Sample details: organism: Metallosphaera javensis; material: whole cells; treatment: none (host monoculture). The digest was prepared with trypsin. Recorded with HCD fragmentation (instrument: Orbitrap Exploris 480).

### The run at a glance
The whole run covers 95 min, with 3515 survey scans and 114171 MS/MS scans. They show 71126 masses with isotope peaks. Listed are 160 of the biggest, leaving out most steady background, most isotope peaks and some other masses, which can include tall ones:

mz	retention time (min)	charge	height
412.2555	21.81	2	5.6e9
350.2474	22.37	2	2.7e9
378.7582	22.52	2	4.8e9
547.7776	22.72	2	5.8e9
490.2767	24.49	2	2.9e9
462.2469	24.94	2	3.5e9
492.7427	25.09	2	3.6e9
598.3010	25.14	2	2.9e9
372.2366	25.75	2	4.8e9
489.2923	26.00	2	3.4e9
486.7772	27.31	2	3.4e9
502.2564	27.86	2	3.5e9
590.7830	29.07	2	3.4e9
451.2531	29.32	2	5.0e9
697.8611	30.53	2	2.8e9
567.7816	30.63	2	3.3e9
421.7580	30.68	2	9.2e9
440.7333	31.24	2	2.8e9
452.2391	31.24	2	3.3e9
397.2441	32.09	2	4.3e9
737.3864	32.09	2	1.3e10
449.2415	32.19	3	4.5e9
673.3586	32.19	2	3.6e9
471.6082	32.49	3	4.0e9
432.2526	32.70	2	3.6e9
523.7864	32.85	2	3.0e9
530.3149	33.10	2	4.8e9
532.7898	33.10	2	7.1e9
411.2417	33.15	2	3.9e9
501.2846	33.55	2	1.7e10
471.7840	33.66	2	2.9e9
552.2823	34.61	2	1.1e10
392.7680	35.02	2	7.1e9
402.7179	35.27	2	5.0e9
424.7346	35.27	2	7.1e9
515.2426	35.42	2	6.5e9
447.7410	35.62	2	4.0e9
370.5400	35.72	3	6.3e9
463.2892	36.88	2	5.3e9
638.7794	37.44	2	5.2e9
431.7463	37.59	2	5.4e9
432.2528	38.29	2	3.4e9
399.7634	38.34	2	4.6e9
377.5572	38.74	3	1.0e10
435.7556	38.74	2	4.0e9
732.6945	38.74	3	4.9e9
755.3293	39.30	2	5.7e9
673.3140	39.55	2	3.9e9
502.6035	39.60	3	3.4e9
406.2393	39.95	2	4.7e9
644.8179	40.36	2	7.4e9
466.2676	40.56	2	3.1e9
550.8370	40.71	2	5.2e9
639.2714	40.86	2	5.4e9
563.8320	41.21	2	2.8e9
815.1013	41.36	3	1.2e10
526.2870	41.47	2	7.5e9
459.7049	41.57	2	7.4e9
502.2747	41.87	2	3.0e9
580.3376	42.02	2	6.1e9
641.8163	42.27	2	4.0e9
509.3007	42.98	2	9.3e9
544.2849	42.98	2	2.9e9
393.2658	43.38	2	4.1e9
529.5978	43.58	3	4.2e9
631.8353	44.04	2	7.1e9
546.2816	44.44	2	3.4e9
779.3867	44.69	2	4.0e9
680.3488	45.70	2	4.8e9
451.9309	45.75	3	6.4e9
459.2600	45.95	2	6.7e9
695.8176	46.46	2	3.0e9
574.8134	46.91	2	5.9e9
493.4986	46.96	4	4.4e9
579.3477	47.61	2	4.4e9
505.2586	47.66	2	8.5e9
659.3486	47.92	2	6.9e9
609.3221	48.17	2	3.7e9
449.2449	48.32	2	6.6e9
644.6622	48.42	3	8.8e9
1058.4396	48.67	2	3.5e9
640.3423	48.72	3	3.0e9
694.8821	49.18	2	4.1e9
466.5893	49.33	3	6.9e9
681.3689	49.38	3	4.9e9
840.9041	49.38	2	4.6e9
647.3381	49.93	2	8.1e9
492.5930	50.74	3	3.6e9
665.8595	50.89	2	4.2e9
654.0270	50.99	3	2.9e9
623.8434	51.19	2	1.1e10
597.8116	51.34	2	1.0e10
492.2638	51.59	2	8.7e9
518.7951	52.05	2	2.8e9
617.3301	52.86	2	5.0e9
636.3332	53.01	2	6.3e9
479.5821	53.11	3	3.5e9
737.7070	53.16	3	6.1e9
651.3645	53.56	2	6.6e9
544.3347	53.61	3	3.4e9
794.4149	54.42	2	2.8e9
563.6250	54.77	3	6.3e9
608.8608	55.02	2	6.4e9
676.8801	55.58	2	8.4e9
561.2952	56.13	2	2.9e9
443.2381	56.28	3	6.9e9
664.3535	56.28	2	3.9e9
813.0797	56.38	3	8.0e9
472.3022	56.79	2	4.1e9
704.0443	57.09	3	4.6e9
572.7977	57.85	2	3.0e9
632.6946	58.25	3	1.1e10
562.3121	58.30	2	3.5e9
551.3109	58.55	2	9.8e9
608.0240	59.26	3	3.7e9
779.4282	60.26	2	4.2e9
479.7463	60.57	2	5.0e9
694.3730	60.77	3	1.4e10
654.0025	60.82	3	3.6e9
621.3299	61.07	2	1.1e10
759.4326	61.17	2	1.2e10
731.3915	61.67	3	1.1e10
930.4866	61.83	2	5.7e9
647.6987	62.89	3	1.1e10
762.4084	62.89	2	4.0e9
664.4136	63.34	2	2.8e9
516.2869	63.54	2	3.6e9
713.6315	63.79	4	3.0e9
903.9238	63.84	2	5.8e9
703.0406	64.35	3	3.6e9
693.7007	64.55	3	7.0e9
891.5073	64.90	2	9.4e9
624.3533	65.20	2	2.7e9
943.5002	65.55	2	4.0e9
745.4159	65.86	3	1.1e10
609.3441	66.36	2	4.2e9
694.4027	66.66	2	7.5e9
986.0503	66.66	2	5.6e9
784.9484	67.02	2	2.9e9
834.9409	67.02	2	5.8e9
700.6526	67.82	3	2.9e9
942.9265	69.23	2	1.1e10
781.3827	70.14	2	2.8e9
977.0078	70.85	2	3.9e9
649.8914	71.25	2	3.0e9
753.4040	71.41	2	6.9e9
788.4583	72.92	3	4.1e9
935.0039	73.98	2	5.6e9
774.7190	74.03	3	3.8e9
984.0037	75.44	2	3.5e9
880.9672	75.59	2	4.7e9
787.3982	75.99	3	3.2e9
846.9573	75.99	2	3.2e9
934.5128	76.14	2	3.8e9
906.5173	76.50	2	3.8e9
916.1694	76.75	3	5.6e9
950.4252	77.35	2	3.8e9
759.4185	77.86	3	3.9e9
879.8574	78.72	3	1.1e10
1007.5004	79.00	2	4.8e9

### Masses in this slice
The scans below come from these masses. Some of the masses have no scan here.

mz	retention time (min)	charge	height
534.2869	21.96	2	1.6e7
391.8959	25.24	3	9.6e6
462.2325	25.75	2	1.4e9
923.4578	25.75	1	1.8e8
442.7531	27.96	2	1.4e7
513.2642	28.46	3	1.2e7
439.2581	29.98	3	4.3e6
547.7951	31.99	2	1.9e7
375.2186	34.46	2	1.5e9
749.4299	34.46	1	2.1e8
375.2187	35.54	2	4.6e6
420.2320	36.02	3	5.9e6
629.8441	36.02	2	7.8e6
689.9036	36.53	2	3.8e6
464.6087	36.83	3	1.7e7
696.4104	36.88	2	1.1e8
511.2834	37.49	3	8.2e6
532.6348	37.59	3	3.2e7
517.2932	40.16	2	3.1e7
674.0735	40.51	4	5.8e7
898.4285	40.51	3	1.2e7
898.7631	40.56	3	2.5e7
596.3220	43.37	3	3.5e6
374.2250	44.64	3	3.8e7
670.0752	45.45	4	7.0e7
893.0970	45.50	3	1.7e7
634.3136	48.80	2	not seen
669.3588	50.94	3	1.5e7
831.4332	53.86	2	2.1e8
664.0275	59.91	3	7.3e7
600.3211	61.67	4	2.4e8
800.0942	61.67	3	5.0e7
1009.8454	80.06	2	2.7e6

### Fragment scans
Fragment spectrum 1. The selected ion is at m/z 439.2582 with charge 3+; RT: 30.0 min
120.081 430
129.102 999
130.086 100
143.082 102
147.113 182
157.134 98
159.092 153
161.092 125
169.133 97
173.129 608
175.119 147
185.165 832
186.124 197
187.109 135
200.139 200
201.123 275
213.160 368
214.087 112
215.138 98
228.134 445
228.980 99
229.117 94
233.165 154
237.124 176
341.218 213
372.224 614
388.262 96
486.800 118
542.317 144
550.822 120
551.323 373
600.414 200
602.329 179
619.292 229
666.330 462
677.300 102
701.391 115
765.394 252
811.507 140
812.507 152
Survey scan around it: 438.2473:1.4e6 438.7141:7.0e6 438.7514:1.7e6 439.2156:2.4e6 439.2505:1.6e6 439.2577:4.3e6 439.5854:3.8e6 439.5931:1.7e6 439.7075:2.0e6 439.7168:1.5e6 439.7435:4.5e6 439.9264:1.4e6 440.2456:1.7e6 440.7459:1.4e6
Explained peaks: none made
Best candidate: none found

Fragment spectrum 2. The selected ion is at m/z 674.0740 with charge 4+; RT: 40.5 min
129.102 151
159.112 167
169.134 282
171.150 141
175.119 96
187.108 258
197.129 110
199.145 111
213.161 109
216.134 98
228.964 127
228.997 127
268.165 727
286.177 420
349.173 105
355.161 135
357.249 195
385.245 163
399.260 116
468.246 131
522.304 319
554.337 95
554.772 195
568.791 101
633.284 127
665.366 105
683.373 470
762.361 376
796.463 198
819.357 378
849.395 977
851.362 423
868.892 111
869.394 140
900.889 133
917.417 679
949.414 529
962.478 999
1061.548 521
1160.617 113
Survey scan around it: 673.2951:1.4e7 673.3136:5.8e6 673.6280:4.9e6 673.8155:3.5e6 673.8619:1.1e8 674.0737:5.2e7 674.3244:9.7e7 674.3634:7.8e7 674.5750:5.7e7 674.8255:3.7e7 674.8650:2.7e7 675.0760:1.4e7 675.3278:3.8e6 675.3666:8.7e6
Explained peaks: 175.119 y1 +R, 522.304 y4 +IAY, 554.772 y9++, 851.362 y14++, 900.889 y15++ +V, 949.414 y16++ +P, 633.284 y16+++, 216.134 b2 +SK, 554.337 b5 +LPQ, 683.373 b6 +E, 796.463 b7 +I, 762.361 b20+++, 962.478 y8-NH3, 819.357 y14-CH4SO++, 868.892 y15-CH4SO++, 917.417 y16-CH4SO++, 665.366 b6-H2O, 849.395 b15-NH3++, 159.112 internal VS-CO, 169.134 internal PV-CO, 187.108 internal VS, 197.129 internal PV, 355.161 internal PQE, 468.246 internal LPQE, 869.394 y15-CH4SO++ 13C
Best candidate: SKLPQEIPVSEDM(ox)DERDADIAYR
Match probability: 90%

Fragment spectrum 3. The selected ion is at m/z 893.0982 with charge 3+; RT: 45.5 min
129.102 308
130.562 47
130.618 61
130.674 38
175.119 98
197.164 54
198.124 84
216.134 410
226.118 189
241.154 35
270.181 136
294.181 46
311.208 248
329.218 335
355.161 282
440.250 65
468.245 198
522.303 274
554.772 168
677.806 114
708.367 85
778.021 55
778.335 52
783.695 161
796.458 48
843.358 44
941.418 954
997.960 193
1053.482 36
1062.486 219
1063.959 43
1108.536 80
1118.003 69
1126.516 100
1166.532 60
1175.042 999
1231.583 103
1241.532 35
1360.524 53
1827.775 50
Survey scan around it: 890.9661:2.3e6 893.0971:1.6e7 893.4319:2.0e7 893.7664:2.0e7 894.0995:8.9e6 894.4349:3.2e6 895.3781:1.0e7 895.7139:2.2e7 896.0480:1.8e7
Compared with scan 2, the neutral mass is about 15.99 Da lighter. The peaks in common include scan 2's b2, b7, y1, y4 and y9++. Shifted by that mass, divided by the ion's charge: that scan's y14++ to 843.358, y16++ to 941.418.
Explained peaks: 175.119 y1 +R, 522.303 y4 +IAY, 708.367 y6 +AD, 1108.536 y9 +ERD, 554.772 y9++, 677.806 y11++ +MD, 843.358 y14++ +SED, 941.418 y16++ +PV, 997.960 y17++ +I, 1062.486 y18++ +E, 1126.516 y19++ +Q, 1175.042 y20++ +P, 783.695 y20+++, 1231.583 y21++ +L, 216.134 b2 +SK, 329.218 b3 +L, 796.458 b7, 1053.482 y18-H2O++, 1118.003 y19-NH3++, 1166.532 y20-NH3++, 198.124 b2-H2O, 311.208 b3-H2O, 226.118 internal PQ, 355.161 internal PQE, 468.245 internal LPQE
Best candidate: SKLPQEIPVSEDMDERDADIAYR
Match probability: 99%

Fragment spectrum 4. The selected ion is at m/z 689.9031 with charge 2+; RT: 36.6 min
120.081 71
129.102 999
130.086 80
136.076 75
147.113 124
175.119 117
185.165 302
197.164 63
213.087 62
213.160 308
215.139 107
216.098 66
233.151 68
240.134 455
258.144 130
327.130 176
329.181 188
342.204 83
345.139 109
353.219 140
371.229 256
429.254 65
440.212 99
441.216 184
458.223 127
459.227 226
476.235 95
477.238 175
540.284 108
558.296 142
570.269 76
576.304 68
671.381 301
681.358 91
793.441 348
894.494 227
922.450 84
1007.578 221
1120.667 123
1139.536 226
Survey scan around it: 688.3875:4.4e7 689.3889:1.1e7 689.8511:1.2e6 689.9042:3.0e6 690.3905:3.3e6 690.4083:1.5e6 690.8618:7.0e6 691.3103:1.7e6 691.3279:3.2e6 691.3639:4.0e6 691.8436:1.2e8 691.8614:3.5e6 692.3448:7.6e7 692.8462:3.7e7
Explained peaks: 147.113 y1 +K, 793.441 y7, 894.494 y8 +T, 1007.578 y9 +I, 1120.667 y10 +I, 258.144 b2 +EK, 371.229 b3 +I, 129.102 y1-H2O, 130.086 y1-NH3, 240.134 b2-H2O, 353.219 b3-H2O, 136.076 immonium Y
Best candidate: EKIITPYTLATK isolated at M+1
Match probability: 90%

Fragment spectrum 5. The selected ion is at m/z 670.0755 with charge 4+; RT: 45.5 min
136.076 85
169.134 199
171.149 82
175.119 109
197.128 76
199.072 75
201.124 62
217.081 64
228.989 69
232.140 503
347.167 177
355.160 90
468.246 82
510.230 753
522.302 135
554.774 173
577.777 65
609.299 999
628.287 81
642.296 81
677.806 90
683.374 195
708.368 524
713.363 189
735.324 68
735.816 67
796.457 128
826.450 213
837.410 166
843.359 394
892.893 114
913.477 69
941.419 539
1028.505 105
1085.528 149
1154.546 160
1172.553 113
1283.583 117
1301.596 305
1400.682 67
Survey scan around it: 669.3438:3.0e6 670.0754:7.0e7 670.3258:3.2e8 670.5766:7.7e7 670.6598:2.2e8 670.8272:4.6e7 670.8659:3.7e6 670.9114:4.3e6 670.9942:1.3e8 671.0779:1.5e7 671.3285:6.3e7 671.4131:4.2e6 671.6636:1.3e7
The same neutral mass as scan 3, at another charge and at about the same time. Recurring here: scan 3's b7, y1, y4, y6, y9++, y11++, y14++ and y16++.
Explained peaks: 175.119 y1 +R, 522.302 y4 +IAY, 708.368 y6 +AD, 554.774 y9++ +ERD, 677.806 y11++ +MD, 735.324 y12++ +D, 843.359 y14++ +SE, 892.893 y15++ +V, 941.419 y16++ +P, 683.374 b6, 796.457 b7 +I, 355.160 internal PQE, 468.246 internal LPQE, 136.076 immonium Y
Best candidate: SKLPQEIPVSEDMDERDADIAYR
Match probability: 90%

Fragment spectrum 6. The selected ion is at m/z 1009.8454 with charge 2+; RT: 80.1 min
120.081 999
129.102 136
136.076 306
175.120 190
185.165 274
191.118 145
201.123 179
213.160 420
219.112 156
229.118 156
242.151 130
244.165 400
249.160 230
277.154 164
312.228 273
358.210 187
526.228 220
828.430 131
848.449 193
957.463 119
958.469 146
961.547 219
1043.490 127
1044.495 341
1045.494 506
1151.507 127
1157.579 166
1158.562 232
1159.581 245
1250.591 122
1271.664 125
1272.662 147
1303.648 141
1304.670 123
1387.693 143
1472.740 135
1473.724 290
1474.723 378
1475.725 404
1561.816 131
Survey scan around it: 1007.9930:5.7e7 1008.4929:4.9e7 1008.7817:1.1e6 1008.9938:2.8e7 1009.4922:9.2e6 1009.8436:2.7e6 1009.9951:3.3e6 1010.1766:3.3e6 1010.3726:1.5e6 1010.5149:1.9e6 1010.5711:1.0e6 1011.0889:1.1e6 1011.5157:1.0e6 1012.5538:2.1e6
Explained peaks: none made
Best candidate: no confident match

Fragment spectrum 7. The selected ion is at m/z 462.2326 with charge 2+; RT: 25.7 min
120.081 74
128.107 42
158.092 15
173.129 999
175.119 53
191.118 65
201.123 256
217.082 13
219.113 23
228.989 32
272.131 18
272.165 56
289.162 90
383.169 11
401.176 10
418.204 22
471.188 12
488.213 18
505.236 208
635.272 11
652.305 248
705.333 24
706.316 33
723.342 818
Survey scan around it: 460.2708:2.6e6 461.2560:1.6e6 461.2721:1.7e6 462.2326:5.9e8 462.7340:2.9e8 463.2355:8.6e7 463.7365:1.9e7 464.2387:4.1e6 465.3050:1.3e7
Explained peaks: 175.119 y1 +R, 289.162 y2 +N, 418.204 y3 +E, 505.236 y4 +S, 652.305 y5 +F, 723.342 y6 +A, 201.123 b2 +SI, 158.092 y1-NH3, 401.176 y3-NH3, 488.213 y4-NH3, 635.272 y5-NH3, 705.333 y6-H2O, 706.316 y6-NH3, 173.129 a2, 191.118 internal AF-CO, 217.082 internal SE, 219.113 internal AF, 120.081 immonium F
Best candidate: SIAFSENR
Match probability: 99%

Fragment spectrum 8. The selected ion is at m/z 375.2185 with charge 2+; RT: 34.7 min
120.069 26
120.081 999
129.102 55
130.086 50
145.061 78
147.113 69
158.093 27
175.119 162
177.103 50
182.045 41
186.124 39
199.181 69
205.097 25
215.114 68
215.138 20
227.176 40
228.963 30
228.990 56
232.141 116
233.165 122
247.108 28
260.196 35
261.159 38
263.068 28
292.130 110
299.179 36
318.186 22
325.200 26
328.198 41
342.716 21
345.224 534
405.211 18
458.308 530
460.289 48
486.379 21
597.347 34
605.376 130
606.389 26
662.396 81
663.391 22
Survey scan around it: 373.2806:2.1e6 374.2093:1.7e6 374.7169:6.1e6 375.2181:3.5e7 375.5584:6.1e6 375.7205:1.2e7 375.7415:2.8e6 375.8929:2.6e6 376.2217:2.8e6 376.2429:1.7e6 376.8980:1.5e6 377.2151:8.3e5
Explained peaks: 175.119 y1 +R, 232.141 y2 +G, 345.224 y3 +I, 458.308 y4 +I, 605.376 y5 +F, 662.396 y6 +G, 145.061 b2 +SG, 292.130 b3 +F, 405.211 b4 +I, 158.093 y1-NH3, 215.114 y2-NH3, 328.198 y3-NH3, 177.103 internal GF-CO, 199.181 internal II-CO, 205.097 internal GF, 227.176 internal II, 233.165 internal FI-CO, 261.159 internal FI, 120.081 immonium F
Best candidate: SGFIIGR
Match probability: 99%

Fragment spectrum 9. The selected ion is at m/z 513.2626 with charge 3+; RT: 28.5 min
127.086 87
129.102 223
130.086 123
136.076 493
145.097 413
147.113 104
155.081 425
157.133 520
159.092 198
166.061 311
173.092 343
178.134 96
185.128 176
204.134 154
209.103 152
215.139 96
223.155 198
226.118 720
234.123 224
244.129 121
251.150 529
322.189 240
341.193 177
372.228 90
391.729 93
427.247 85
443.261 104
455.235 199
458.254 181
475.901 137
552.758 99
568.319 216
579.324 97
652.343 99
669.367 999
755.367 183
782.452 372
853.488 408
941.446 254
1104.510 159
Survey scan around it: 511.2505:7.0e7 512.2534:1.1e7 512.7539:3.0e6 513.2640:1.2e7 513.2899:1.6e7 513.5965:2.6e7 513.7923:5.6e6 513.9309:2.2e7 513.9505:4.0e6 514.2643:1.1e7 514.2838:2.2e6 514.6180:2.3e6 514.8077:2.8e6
Explained peaks: 147.113 y1 +K, 579.324 y4 +EFR, 458.254 b4, 129.102 y1-H2O, 130.086 y1-NH3, 941.446 b9-H2O
Best candidate: RGIMLGDSEEFRK
Match probability: 90%

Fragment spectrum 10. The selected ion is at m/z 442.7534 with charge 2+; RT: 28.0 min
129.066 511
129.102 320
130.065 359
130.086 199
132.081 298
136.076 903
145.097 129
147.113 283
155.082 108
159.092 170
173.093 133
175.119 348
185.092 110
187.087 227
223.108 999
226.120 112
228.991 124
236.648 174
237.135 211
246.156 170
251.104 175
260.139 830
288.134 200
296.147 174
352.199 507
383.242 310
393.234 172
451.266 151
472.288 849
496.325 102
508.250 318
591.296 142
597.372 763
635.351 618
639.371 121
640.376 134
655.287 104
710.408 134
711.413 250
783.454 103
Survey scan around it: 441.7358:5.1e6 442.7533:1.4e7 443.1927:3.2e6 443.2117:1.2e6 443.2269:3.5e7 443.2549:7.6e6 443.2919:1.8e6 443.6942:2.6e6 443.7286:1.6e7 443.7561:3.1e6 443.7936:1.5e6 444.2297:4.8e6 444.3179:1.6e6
Explained peaks: 147.113 y1 +K, 383.242 y3 +HV, 496.325 y4 +L, 597.372 y5 +T, 783.454 y6 +W, 288.134 b2 +TW, 129.102 y1-H2O, 130.086 y1-NH3, 260.139 a2, 352.199 internal TLH, 451.266 internal TLHV, 159.092 immonium W
Best candidate: TWTLHVK
Match probability: 99%

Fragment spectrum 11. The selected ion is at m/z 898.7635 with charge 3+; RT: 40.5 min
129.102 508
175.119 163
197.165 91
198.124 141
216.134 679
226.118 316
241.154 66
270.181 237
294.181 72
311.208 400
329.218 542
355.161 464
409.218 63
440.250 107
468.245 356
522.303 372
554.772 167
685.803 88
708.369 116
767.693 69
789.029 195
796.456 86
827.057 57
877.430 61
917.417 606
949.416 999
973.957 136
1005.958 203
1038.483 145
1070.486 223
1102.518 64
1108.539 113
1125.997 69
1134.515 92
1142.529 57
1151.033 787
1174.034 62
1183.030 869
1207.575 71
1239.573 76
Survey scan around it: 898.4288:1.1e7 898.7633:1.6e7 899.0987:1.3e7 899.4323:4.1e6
Explained peaks: 175.119 y1 +R, 409.218 y3 +AY, 522.303 y4 +I, 708.369 y6 +AD, 1108.539 y9 +ERD, 554.772 y9++, 685.803 y11++ +M(ox)D, 949.416 y16++, 1005.958 y17++ +I, 1070.486 y18++ +E, 1134.515 y19++ +Q, 1183.030 y20++ +P, 789.029 y20+++, 1239.573 y21++ +L, 216.134 b2 +SK, 329.218 b3 +L, 796.456 b7, 917.417 y16-CH4SO++, 973.957 y17-CH4SO++, 1038.483 y18-CH4SO++, 1125.997 y19-NH3++, 1151.033 y20-CH4SO++, 1174.034 y20-H2O++, 1207.575 y21-CH4SO++, 198.124 b2-H2O, 311.208 b3-H2O, 226.118 internal PQ, 355.161 internal PQE, 468.245 internal LPQE
Best candidate: SKLPQEIPVSEDM(ox)DERDADIAYR isolated at M+1
Match probability: 98%

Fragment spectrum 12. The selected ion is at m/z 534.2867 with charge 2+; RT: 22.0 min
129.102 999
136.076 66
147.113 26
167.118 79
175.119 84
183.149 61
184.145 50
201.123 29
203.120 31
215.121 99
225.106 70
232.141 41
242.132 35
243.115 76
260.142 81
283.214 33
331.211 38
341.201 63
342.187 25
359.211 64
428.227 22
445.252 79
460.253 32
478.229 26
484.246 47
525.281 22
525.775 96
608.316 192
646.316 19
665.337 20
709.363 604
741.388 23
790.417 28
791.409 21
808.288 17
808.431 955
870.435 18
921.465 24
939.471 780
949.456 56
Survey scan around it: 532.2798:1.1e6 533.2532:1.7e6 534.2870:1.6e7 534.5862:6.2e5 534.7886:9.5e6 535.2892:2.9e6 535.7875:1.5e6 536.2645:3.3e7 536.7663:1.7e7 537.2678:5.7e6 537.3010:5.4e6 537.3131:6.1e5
Explained peaks: 175.119 y1 +R, 232.141 y2 +G, 331.211 y3 +V, 445.252 y4 +N, 608.316 y5 +Y, 709.363 y6 +T, 808.431 y7 +V, 939.471 y8 +M, 260.142 b2 +KM, 359.211 b3 +V, 428.227 y4-NH3, 790.417 y7-H2O, 791.409 y7-NH3, 921.465 y8-H2O, 242.132 b2-H2O, 243.115 b2-NH3, 341.201 b3-H2O, 342.187 b3-NH3, 525.281 parent-H2O++, 525.775 parent-NH3++, 201.123 internal VT, 478.229 internal VTYN, 136.076 immonium Y
Best candidate: KMVTYNVGR
Match probability: 99%

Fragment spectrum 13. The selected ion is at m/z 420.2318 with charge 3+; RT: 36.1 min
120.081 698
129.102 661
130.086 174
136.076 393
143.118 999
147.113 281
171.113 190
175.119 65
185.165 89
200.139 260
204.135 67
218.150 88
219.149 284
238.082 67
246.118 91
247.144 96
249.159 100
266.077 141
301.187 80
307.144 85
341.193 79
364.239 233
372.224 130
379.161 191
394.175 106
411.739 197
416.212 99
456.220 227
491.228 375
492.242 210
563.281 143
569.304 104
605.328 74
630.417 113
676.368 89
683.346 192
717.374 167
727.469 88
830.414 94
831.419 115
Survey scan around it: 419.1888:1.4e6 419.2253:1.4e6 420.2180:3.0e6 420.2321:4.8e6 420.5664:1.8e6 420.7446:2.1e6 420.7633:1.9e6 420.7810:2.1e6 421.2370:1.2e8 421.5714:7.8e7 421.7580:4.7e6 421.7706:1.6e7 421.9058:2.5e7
Explained peaks: 147.113 y1 +K, 307.144 y2 +C(cam), 394.175 y3 +S, 491.228 y4 +P, 246.118 y4++, 129.102 y1-H2O, 130.086 y1-NH3, 200.139 a2
Best candidate: NIADKLIPSC(cam)K
Match probability: 90%

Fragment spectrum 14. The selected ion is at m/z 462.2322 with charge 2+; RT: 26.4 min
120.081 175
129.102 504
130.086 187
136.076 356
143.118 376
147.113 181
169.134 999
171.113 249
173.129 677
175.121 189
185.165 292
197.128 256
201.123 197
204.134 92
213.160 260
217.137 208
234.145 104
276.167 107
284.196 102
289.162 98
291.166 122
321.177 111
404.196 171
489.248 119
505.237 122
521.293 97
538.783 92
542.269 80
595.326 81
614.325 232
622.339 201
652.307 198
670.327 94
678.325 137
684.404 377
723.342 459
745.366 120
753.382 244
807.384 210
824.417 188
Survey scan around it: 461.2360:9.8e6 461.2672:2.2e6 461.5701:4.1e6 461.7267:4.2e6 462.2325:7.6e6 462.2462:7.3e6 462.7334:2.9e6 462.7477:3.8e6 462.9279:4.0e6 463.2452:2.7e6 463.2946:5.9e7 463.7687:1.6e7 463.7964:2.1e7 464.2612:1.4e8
The same precursor as scan 7. Shared peaks include scan 7's b2, y1, y2, y4, y5 and y6.
Explained peaks: 175.121 y1 +R, 289.162 y2 +N, 505.237 y4 +SE, 652.307 y5 +F, 723.342 y6 +A, 201.123 b2 +SI, 173.129 a2, 120.081 immonium F
Best candidate: SIAFSENR
Match probability: 90%

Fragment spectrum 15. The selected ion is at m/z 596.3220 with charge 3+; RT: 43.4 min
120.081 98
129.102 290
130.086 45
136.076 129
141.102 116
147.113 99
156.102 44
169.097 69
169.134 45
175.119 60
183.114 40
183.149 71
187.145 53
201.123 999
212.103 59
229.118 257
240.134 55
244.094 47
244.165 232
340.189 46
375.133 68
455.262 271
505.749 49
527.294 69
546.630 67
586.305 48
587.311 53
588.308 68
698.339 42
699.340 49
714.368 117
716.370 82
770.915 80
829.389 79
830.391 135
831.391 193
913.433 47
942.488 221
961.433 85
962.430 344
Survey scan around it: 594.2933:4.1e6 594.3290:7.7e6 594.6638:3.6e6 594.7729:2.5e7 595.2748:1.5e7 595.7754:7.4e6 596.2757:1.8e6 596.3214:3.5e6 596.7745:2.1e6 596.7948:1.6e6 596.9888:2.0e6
Explained peaks: none made
Best candidate: unknown

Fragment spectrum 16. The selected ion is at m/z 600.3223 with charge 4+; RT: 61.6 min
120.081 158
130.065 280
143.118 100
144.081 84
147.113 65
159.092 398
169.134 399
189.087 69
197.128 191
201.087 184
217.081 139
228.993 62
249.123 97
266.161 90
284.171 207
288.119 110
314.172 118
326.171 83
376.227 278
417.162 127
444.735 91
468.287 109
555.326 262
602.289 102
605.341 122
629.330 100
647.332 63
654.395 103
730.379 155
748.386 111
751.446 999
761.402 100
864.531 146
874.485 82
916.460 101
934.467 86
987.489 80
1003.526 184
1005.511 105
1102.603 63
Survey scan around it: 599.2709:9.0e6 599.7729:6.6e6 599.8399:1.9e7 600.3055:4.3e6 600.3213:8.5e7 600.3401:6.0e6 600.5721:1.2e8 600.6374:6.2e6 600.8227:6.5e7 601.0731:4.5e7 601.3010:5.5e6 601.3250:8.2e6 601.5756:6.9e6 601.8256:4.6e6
Explained peaks: 147.113 y1 +K, 284.171 y2 +H, 468.287 y4 +AL, 555.326 y5 +S, 654.395 y6 +V, 751.446 y7 +P, 376.227 y7++, 864.531 y8 +I, 647.332 b5, 748.386 b6 +T, 934.467 b7 +W, 1005.511 b8 +A, 266.161 y2-H2O, 629.330 b5-H2O, 730.379 b6-H2O, 916.460 b7-H2O, 987.489 b8-H2O, 602.289 b10-H2O++, 249.123 a2, 169.134 internal PV-CO, 189.087 internal DT-CO, 197.128 internal PV, 201.087 internal EA, 217.081 internal DT, 288.119 internal ASE, 314.172 internal AEI, 417.162 internal SEAE, 605.341 internal PVSALH, 120.081 immonium F, 159.092 immonium W
Best candidate: EFIK(me)DTWASEAEIIPVSALHK
Match probability: 45%
Runners-up: EFIKD(me)TWASEAEIIPVSALHK [25%]; E(me)FIKDTWASEAEIIPVSALHK [15%]
Same sequence; the site is what is uncertain.

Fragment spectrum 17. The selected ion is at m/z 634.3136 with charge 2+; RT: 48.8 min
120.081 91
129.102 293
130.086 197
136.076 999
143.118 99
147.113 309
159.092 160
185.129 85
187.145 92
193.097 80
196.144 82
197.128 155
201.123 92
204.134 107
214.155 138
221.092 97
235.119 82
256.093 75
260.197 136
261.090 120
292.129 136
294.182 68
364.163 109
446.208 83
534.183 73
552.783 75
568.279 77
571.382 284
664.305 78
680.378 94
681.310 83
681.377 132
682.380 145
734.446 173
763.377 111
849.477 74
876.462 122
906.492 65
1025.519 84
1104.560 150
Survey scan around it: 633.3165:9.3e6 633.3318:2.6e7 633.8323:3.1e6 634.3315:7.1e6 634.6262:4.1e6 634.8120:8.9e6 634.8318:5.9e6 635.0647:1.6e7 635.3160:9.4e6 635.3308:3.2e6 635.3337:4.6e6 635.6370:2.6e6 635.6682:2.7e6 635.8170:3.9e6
Explained peaks: 147.113 y1 +K, 260.197 y2 +L, 571.382 y5 +PTL, 734.446 y6 +Y, 849.477 y7 +D, 906.492 y8 +G, 1104.560 y10 +D(-h2o)T, 552.783 y10++, 261.090 b2 +YD(-h2o), 534.183 b5 +TGD, 129.102 y1-H2O, 130.086 y1-NH3, 256.093 internal D(-h2o)TG, 136.076 immonium Y
Best candidate: YD(-h2o)TGDYPTLLK
Match probability: 80%
Runners-up: YDT(-h2o)GDYPTLLK [5%]
Same sequence; the site is what is uncertain.

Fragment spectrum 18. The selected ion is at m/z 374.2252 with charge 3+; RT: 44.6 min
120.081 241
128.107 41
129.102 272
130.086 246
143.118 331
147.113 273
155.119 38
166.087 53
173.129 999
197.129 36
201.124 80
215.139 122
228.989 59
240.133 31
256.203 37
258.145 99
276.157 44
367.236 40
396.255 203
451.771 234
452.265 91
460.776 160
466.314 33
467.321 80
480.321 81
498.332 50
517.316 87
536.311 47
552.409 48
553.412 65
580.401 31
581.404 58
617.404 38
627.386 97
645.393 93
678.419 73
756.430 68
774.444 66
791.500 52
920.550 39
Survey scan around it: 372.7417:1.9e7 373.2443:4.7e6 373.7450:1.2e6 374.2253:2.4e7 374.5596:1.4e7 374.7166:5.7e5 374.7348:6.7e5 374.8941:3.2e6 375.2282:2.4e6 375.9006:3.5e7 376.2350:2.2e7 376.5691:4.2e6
Explained peaks: 147.113 y1 +K, 276.157 y2 +E, 536.311 y4 +LF, 678.419 y5 +K(me), 791.500 y6 +L, 396.255 y6++, 920.550 y7 +E, 460.776 y7++, 517.316 y8++ +L, 201.124 b2 +SL, 129.102 y1-H2O, 130.086 y1-NH3, 258.145 y2-H2O, 451.771 y7-H2O++, 452.265 y7-NH3++, 173.129 a2, 256.203 internal LK(me), 498.332 internal LELK(me), 120.081 immonium F
Best candidate: SLELK(me)LFEK
Match probability: 90%

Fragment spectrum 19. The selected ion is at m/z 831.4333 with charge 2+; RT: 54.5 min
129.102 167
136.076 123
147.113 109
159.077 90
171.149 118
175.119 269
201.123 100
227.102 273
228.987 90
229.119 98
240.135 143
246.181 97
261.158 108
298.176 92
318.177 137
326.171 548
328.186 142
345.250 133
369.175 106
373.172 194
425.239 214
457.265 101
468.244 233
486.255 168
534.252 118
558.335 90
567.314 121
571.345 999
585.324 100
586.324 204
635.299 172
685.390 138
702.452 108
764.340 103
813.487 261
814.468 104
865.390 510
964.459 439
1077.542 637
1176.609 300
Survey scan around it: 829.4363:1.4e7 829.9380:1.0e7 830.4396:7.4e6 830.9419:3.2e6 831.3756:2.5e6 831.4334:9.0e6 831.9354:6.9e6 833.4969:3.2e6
Explained peaks: 147.113 y1 +K, 261.158 y2 +N, 318.177 y3 +G, 534.252 y5 +SE, 635.299 y6 +T, 764.340 y7 +E, 865.390 y8 +T, 964.459 y9 +V, 1077.542 y10 +L, 1176.609 y11 +V, 159.077 b2 +GT, 373.172 b4 +VD, 486.255 b5 +L, 585.324 b6 +V, 129.102 y1-H2O, 240.135 b3-H2O, 468.244 b5-H2O, 567.314 b6-H2O, 201.123 internal TV, 229.119 internal DL, 328.186 internal VDL
Best candidate: GTVDLVLVTETSEGNK
Match probability: 99%

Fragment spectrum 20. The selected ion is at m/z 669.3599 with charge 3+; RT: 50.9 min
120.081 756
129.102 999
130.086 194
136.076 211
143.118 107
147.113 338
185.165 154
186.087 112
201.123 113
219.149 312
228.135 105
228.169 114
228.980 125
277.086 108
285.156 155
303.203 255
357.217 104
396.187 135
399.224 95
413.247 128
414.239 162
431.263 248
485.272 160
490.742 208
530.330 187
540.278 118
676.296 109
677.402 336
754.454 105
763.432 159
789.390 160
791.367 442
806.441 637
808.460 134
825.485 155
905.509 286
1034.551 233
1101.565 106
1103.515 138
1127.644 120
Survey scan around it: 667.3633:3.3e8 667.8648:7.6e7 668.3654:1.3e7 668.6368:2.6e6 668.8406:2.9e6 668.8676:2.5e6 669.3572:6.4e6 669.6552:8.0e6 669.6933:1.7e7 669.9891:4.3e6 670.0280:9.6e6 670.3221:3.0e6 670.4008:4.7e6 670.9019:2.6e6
Explained peaks: 147.113 y1 +K, 303.203 y3 +GV, 431.263 y4 +Q, 530.330 y5 +V, 677.402 y6 +F, 806.441 y7 +E, 905.509 y8 +V, 1034.551 y9 +E, 228.169 b2 +VK, 357.217 b3 +E, 754.454 b7, 825.485 b8 +A, 413.247 b8++, 1101.565 b10 +M(ox)E, 129.102 y1-H2O, 130.086 y1-NH3, 414.239 y4-NH3, 808.460 b8-NH3, 186.087 internal NA, 228.135 internal LN, 277.086 internal M(ox)E, 285.156 internal GLN, 120.081 immonium F
Best candidate: VKELGLNAM(ox)EVEFVQGVK
Match probability: 99%

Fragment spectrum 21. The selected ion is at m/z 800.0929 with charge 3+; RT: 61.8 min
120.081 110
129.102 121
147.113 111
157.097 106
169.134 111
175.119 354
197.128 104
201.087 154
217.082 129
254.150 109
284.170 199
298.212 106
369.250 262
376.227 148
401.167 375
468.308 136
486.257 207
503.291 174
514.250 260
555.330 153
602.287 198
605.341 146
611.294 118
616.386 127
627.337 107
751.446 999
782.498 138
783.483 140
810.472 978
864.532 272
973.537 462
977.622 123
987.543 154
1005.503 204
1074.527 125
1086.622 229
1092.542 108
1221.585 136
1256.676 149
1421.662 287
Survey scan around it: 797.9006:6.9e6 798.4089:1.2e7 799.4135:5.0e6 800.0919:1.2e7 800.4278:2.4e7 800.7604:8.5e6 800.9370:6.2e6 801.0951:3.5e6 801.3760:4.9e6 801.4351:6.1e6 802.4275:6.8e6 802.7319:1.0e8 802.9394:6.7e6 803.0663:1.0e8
Explained peaks: 147.113 y1 +K, 284.170 y2 +H, 555.330 y5 +SAL, 751.446 y7 +PV, 376.227 y7++, 864.532 y8 +I, 977.622 y9 +I, 1005.503 b8, 1092.542 b9 +S, 1221.585 b10 +E, 611.294 b10++, 1421.662 b12 +AE, 129.102 y1-H2O, 1074.527 b9-H2O, 602.287 b10-H2O++, 605.341 internal PVSALH, 120.081 immonium F
Best candidate: EFIK(me)DTWASEAEIIPVSALHK
Match probability: 20%
Runners-up: EFIKD(me)TWASEAEIIPVSALHK [10%]; E(me)FIKDTWASEAEIIPVSALHK [5%]
Same sequence; the site is what is uncertain.

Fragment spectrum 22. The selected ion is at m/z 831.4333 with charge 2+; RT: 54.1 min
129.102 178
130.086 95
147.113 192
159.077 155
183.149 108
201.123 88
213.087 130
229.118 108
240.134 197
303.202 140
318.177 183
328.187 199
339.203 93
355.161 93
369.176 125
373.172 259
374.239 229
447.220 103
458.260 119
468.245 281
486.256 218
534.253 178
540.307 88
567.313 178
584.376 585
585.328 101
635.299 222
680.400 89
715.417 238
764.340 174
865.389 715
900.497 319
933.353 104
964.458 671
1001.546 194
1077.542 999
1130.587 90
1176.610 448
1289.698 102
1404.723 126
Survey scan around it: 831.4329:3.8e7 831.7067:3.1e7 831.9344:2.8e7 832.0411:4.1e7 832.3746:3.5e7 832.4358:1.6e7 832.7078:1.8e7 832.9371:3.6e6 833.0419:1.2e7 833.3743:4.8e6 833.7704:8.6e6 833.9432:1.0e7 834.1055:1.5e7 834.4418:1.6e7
The same precursor as scan 19 and at about the same time. Recurring here: that scan's y3, y5, y6, y7, y8, y9, y10 and y11.
Explained peaks: 147.113 y1 +K, 318.177 y3 +GN, 447.220 y4 +E, 534.253 y5 +S, 635.299 y6 +T, 764.340 y7 +E, 865.389 y8 +T, 964.458 y9 +V, 1077.542 y10 +L, 1176.610 y11 +V, 1289.698 y12 +L, 1404.723 y13 +D, 159.077 b2 +GT, 373.172 b4 +VD, 486.256 b5 +L, 585.328 b6 +V, 129.102 y1-H2O, 130.086 y1-NH3, 240.134 b3-H2O, 355.161 b4-H2O, 468.245 b5-H2O, 567.313 b6-H2O, 680.400 b7-H2O, 458.260 a5, 201.123 internal TV, 229.118 internal DL, 328.187 internal VDL
Best candidate: GTVDLVLVTETSEGNK
Match probability: 99%

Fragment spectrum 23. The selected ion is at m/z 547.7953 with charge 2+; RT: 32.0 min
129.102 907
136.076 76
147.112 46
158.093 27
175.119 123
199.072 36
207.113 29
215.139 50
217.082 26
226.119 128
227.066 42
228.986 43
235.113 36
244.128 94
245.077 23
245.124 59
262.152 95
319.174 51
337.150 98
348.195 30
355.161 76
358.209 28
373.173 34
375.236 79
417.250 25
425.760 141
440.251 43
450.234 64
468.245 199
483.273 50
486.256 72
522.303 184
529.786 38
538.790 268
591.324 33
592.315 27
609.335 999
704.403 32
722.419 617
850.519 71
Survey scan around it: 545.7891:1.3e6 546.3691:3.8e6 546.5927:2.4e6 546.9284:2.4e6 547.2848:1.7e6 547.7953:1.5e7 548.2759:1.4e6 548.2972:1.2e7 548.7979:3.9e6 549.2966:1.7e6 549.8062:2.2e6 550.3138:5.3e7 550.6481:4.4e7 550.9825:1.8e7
Explained peaks: 175.119 y1 +R, 262.152 y2 +S, 375.236 y3 +I, 522.303 y4 +F, 609.335 y5 +S, 722.419 y6 +L, 850.519 y7 +K, 425.760 y7++, 483.273 y8++ +D, 245.077 b2 +ED, 373.173 b3 +K, 486.256 b4 +L, 158.093 y1-NH3, 245.124 y2-NH3, 358.209 y3-NH3, 591.324 y5-H2O, 592.315 y5-NH3, 704.403 y6-H2O, 417.250 y7-NH3++, 227.066 b2-H2O, 355.161 b3-H2O, 468.245 b4-H2O, 217.082 a2, 538.790 parent-H2O++, 244.128 internal DK, 348.195 internal LSF
Best candidate: EDKLSFISR
Match probability: 99%

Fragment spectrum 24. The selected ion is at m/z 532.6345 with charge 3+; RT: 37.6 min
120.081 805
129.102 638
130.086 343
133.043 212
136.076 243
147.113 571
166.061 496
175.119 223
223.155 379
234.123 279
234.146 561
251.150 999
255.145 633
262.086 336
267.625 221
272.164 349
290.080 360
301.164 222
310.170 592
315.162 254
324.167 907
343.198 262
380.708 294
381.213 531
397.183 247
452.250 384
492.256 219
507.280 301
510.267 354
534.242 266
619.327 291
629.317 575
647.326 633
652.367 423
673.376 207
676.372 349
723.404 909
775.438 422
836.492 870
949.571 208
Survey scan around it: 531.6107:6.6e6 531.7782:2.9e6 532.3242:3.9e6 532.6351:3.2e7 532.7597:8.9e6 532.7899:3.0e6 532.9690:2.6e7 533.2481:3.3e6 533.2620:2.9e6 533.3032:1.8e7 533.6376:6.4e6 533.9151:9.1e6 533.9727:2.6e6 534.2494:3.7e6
Explained peaks: 147.113 y1 +K, 234.146 y2 +S, 381.213 y3 +F, 452.250 y4 +A, 652.367 y6 +SI, 723.404 y7 +A, 836.492 y8 +I, 949.571 y9 +I, 673.376 y13++, 251.150 b2 +LH, 510.267 b5 +TAS, 647.326 b6 +H, 324.167 b6++, 380.708 b7++ +I, 129.102 y1-H2O, 130.086 y1-NH3, 492.256 b5-H2O, 629.317 b6-H2O, 315.162 b6-H2O++, 507.280 b10-H2O++, 223.155 a2, 619.327 a6, 343.198 internal ASIA, 397.183 internal HTAS, 120.081 immonium F
Best candidate: LHTASHIIASIAFSK
Match probability: 99%

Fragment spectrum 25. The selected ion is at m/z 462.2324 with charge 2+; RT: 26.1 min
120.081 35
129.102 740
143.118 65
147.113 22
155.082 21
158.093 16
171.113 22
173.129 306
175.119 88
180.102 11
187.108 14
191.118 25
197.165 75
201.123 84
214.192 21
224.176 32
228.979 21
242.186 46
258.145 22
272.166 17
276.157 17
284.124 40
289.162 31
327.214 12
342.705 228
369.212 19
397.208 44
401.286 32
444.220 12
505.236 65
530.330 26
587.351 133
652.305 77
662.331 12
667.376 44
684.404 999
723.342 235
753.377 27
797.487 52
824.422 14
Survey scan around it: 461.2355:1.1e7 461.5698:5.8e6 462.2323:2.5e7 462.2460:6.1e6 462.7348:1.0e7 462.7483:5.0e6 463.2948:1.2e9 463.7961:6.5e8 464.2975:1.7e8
Same precursor as scan 7 and at about the same time. Shared peaks include scan 7's b2, y1, y2, y4, y5 and y6.
Explained peaks: 175.119 y1 +R, 289.162 y2 +N, 505.236 y4 +SE, 652.305 y5 +F, 723.342 y6 +A, 201.123 b2 +SI, 158.093 y1-NH3, 173.129 a2, 120.081 immonium F
Best candidate: SIAFSENR
Match probability: 90%

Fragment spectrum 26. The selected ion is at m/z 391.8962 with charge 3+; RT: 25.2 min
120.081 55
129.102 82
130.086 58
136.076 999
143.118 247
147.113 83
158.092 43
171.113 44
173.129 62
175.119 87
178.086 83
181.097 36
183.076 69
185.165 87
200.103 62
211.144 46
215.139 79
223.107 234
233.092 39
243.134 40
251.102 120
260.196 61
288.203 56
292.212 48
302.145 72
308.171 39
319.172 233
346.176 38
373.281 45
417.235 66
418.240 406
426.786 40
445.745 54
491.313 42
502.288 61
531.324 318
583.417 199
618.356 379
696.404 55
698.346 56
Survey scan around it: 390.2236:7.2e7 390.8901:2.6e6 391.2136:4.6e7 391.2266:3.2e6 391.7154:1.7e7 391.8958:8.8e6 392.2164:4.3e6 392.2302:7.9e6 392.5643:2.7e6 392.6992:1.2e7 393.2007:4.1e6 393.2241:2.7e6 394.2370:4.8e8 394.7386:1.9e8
Explained peaks: 147.113 y1 +K, 260.196 y2 +L, 696.404 y6, 417.235 y7++ +H, 445.745 y8++ +G, 502.288 y9++ +L, 171.113 b2 +AV, 129.102 y1-H2O, 130.086 y1-NH3, 143.118 a2
Best candidate: AVLGHELGHLK
Match probability: 90%

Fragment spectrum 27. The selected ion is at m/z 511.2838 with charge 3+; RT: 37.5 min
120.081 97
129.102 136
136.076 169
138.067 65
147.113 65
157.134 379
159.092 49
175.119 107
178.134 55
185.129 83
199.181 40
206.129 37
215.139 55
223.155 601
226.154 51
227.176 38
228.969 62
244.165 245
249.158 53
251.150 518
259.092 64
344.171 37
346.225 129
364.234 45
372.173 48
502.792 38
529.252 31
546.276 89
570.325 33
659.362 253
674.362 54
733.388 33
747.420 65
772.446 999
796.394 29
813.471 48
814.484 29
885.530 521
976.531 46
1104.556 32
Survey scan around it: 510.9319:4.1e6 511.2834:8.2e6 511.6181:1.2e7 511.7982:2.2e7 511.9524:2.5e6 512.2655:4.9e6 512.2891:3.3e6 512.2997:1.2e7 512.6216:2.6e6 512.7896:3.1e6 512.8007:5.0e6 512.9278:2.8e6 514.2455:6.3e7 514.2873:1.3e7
Explained peaks: 147.113 y1 +K, 244.165 y2 +P, 813.471 y7, 674.362 y11++, 185.129 b2 +AL, 129.102 y1-H2O, 226.154 y2-H2O, 157.134 a2, 136.076 immonium Y
Best candidate: ALEELYAKQEIPK
Match probability: 90%

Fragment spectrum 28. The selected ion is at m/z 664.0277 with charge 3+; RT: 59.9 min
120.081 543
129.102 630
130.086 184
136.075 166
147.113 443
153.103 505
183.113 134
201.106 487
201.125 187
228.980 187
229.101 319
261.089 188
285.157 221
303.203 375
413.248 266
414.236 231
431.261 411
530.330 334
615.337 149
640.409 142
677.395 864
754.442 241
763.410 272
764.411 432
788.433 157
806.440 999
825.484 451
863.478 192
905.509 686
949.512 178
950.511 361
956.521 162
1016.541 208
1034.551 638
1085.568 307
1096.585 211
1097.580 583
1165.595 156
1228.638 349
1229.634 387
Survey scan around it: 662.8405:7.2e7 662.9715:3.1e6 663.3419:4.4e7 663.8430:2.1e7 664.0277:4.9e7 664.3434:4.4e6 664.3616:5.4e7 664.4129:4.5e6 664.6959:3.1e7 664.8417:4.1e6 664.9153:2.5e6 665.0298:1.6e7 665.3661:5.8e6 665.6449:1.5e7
Against scan 20, this peptide measures about 16.00 Da lighter. Recurring here: scan 20's y1, y3, y4, y5, y6, y7, y8 and y9. Moved by the same mass: scan 20's b10 to 1085.568.
Explained peaks: 147.113 y1 +K, 303.203 y3 +GV, 431.261 y4 +Q, 530.330 y5 +V, 677.395 y6 +F, 806.440 y7 +E, 905.509 y8 +V, 1034.551 y9 +E, 1165.595 y10 +M, 640.409 b6, 754.442 b7 +N, 825.484 b8 +A, 413.248 b8++, 956.521 b9 +M, 1085.568 b10 +E, 129.102 y1-H2O, 130.086 y1-NH3, 414.236 y4-NH3, 788.433 y7-H2O, 1016.541 y9-H2O, 261.089 internal ME, 285.157 internal GLN, 120.081 immonium F
Best candidate: VKELGLNAMEVEFVQGVK
Match probability: 99%

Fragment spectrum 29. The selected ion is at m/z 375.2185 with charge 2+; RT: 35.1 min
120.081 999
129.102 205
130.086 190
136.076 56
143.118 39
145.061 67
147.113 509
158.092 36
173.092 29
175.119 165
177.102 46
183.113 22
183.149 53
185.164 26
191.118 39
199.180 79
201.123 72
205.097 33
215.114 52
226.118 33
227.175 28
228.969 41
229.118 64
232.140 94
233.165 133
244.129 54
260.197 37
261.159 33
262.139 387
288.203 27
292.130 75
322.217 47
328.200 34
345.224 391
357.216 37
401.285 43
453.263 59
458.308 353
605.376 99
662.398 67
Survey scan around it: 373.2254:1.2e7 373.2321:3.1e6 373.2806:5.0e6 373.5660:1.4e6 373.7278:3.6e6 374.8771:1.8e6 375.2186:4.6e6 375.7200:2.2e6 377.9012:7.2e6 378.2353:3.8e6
The same precursor as scan 8 and at about the same time. Shared peaks include that scan's b2, b3, y1, y2, y3, y4, y5 and y6.
Explained peaks: 175.119 y1 +R, 232.140 y2 +G, 345.224 y3 +I, 458.308 y4 +I, 605.376 y5 +F, 662.398 y6 +G, 145.061 b2 +SG, 292.130 b3 +F, 158.092 y1-NH3, 215.114 y2-NH3, 328.200 y3-NH3, 177.102 internal GF-CO, 199.180 internal II-CO, 205.097 internal GF, 227.175 internal II, 233.165 internal FI-CO, 261.159 internal FI, 120.081 immonium F
Best candidate: SGFIIGR
Match probability: 99%

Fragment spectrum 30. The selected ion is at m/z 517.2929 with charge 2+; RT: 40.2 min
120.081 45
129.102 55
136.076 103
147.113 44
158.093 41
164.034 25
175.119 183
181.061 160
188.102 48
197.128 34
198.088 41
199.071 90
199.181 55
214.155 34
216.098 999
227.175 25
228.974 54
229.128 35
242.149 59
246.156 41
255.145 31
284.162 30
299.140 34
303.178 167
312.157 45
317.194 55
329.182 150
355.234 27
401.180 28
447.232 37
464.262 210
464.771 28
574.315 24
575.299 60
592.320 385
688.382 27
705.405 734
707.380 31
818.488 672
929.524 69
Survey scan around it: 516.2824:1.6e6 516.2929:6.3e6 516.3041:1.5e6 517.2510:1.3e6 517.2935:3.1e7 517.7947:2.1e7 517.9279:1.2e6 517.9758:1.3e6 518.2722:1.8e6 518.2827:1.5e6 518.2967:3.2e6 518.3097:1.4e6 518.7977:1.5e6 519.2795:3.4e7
Explained peaks: 175.119 y1 +R, 246.156 y2 +A, 317.194 y3 +A, 464.262 y4 +F, 592.320 y5 +Q, 705.405 y6 +L, 818.488 y7 +I, 216.098 b2 +SQ, 329.182 b3 +I, 158.093 y1-NH3, 229.128 y2-NH3, 447.232 y4-NH3, 575.299 y5-NH3, 688.382 y6-NH3, 929.524 y8-NH3, 198.088 b2-H2O, 199.071 b2-NH3, 312.157 b3-NH3, 188.102 a2, 199.181 internal IL-CO, 214.155 internal QI-CO, 227.175 internal IL, 242.149 internal QI, 355.234 internal QIL, 120.081 immonium F
Best candidate: SQILQFAAR
Match probability: 99%

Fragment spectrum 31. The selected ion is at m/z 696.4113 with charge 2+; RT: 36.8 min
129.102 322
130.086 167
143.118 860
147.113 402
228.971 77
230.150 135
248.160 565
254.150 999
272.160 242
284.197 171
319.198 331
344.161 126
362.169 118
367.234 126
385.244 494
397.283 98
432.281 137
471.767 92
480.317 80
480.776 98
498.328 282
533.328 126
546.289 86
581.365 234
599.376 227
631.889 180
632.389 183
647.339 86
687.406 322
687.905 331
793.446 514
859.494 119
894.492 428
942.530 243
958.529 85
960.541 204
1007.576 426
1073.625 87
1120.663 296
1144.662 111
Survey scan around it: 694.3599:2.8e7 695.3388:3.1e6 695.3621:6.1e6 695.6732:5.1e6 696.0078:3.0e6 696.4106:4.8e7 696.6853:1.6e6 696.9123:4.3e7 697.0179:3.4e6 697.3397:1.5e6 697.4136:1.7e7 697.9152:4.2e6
Explained peaks: 147.113 y1 +K, 248.160 y2 +T, 319.198 y3 +A, 432.281 y4 +L, 533.328 y5 +T, 793.446 y7 +PY, 894.492 y8 +T, 1007.576 y9 +I, 1120.663 y10 +I, 631.889 y11++ +K(me), 272.160 b2 +EK(me), 385.244 b3 +I, 498.328 b4 +I, 599.376 b5 +T, 859.494 b7 +PY, 960.541 b8 +T, 480.776 b8++, 1073.625 b9 +L, 1144.662 b10 +A, 129.102 y1-H2O, 130.086 y1-NH3, 230.150 y2-H2O, 254.150 b2-H2O, 367.234 b3-H2O, 480.317 b4-H2O, 581.365 b5-H2O, 942.530 b8-H2O, 471.767 b8-H2O++, 687.406 parent-H2O++, 344.161 internal TPY-H2O, 362.169 internal TPY, 546.289 internal PYTLA, 647.339 internal PYTLAT, 632.389 y11++ 13C, 687.905 parent-H2O++ 13C
Best candidate: EK(me)IITPYTLATK
Match probability: 85%

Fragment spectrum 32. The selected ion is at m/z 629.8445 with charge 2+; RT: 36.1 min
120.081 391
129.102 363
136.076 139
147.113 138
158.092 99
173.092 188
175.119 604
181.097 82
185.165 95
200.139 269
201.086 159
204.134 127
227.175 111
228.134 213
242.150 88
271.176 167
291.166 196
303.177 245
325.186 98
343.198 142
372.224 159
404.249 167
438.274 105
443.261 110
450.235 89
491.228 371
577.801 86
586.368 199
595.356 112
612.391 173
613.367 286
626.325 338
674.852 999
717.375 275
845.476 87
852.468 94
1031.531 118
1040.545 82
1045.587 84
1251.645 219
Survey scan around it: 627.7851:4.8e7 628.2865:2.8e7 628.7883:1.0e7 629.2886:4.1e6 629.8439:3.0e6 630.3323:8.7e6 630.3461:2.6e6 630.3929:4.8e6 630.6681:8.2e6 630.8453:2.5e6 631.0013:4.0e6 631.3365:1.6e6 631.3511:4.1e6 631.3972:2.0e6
Explained peaks: 147.113 y1 +K, 491.228 y4 +PSC(cam), 845.476 y7 +KLI, 228.134 b2 +NI, 129.102 y1-H2O, 200.139 a2, 271.176 a3
Best candidate: NIADKLIPSC(cam)K
Match probability: 90%
Likely interfering peptide: EALGGLPPNSTHEQIVAR (3+), giving 175.119 y1, 201.086 b2, 586.368 y5, 852.468 y7, 1040.545 y9, 1251.645 y11

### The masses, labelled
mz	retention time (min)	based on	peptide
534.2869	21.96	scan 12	KMVTYNVGR
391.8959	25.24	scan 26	AVLGHELGHLK
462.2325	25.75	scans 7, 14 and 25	SIAFSENR
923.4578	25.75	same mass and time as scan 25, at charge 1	SIAFSENR
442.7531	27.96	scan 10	TWTLHVK
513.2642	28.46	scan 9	RGIMLGDSEEFRK
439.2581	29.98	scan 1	unassigned
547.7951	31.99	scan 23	EDKLSFISR
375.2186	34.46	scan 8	SGFIIGR
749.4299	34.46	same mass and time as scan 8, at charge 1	SGFIIGR
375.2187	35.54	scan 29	SGFIIGR
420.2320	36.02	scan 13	NIADKLIPSC(cam)K
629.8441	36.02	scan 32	NIADKLIPSC(cam)K
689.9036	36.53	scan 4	EKIITPYTLATK isolated at M+1
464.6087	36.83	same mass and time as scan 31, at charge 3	EK(me)IITPYTLATK
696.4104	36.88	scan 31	EK(me)IITPYTLATK
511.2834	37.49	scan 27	ALEELYAKQEIPK
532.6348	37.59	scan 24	LHTASHIIASIAFSK
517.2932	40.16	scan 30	SQILQFAAR
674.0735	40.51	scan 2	SKLPQEIPVSEDM(ox)DERDADIAYR
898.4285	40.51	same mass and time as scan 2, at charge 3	SKLPQEIPVSEDM(ox)DERDADIAYR
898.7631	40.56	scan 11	SKLPQEIPVSEDM(ox)DERDADIAYR isolated at M+1
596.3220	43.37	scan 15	unassigned
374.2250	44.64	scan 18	SLELK(me)LFEK
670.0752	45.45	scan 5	SKLPQEIPVSEDMDERDADIAYR
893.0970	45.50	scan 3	SKLPQEIPVSEDMDERDADIAYR
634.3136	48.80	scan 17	YD(-h2o)TGDYPTLLK (site uncertain)
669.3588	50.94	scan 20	VKELGLNAM(ox)EVEFVQGVK
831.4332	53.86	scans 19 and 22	GTVDLVLVTETSEGNK
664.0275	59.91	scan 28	VKELGLNAMEVEFVQGVK
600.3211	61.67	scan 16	EFIK(me)DTWASEAEIIPVSALHK (site uncertain)
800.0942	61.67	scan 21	EFIK(me)DTWASEAEIIPVSALHK (only a guess)
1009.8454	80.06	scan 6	unassigned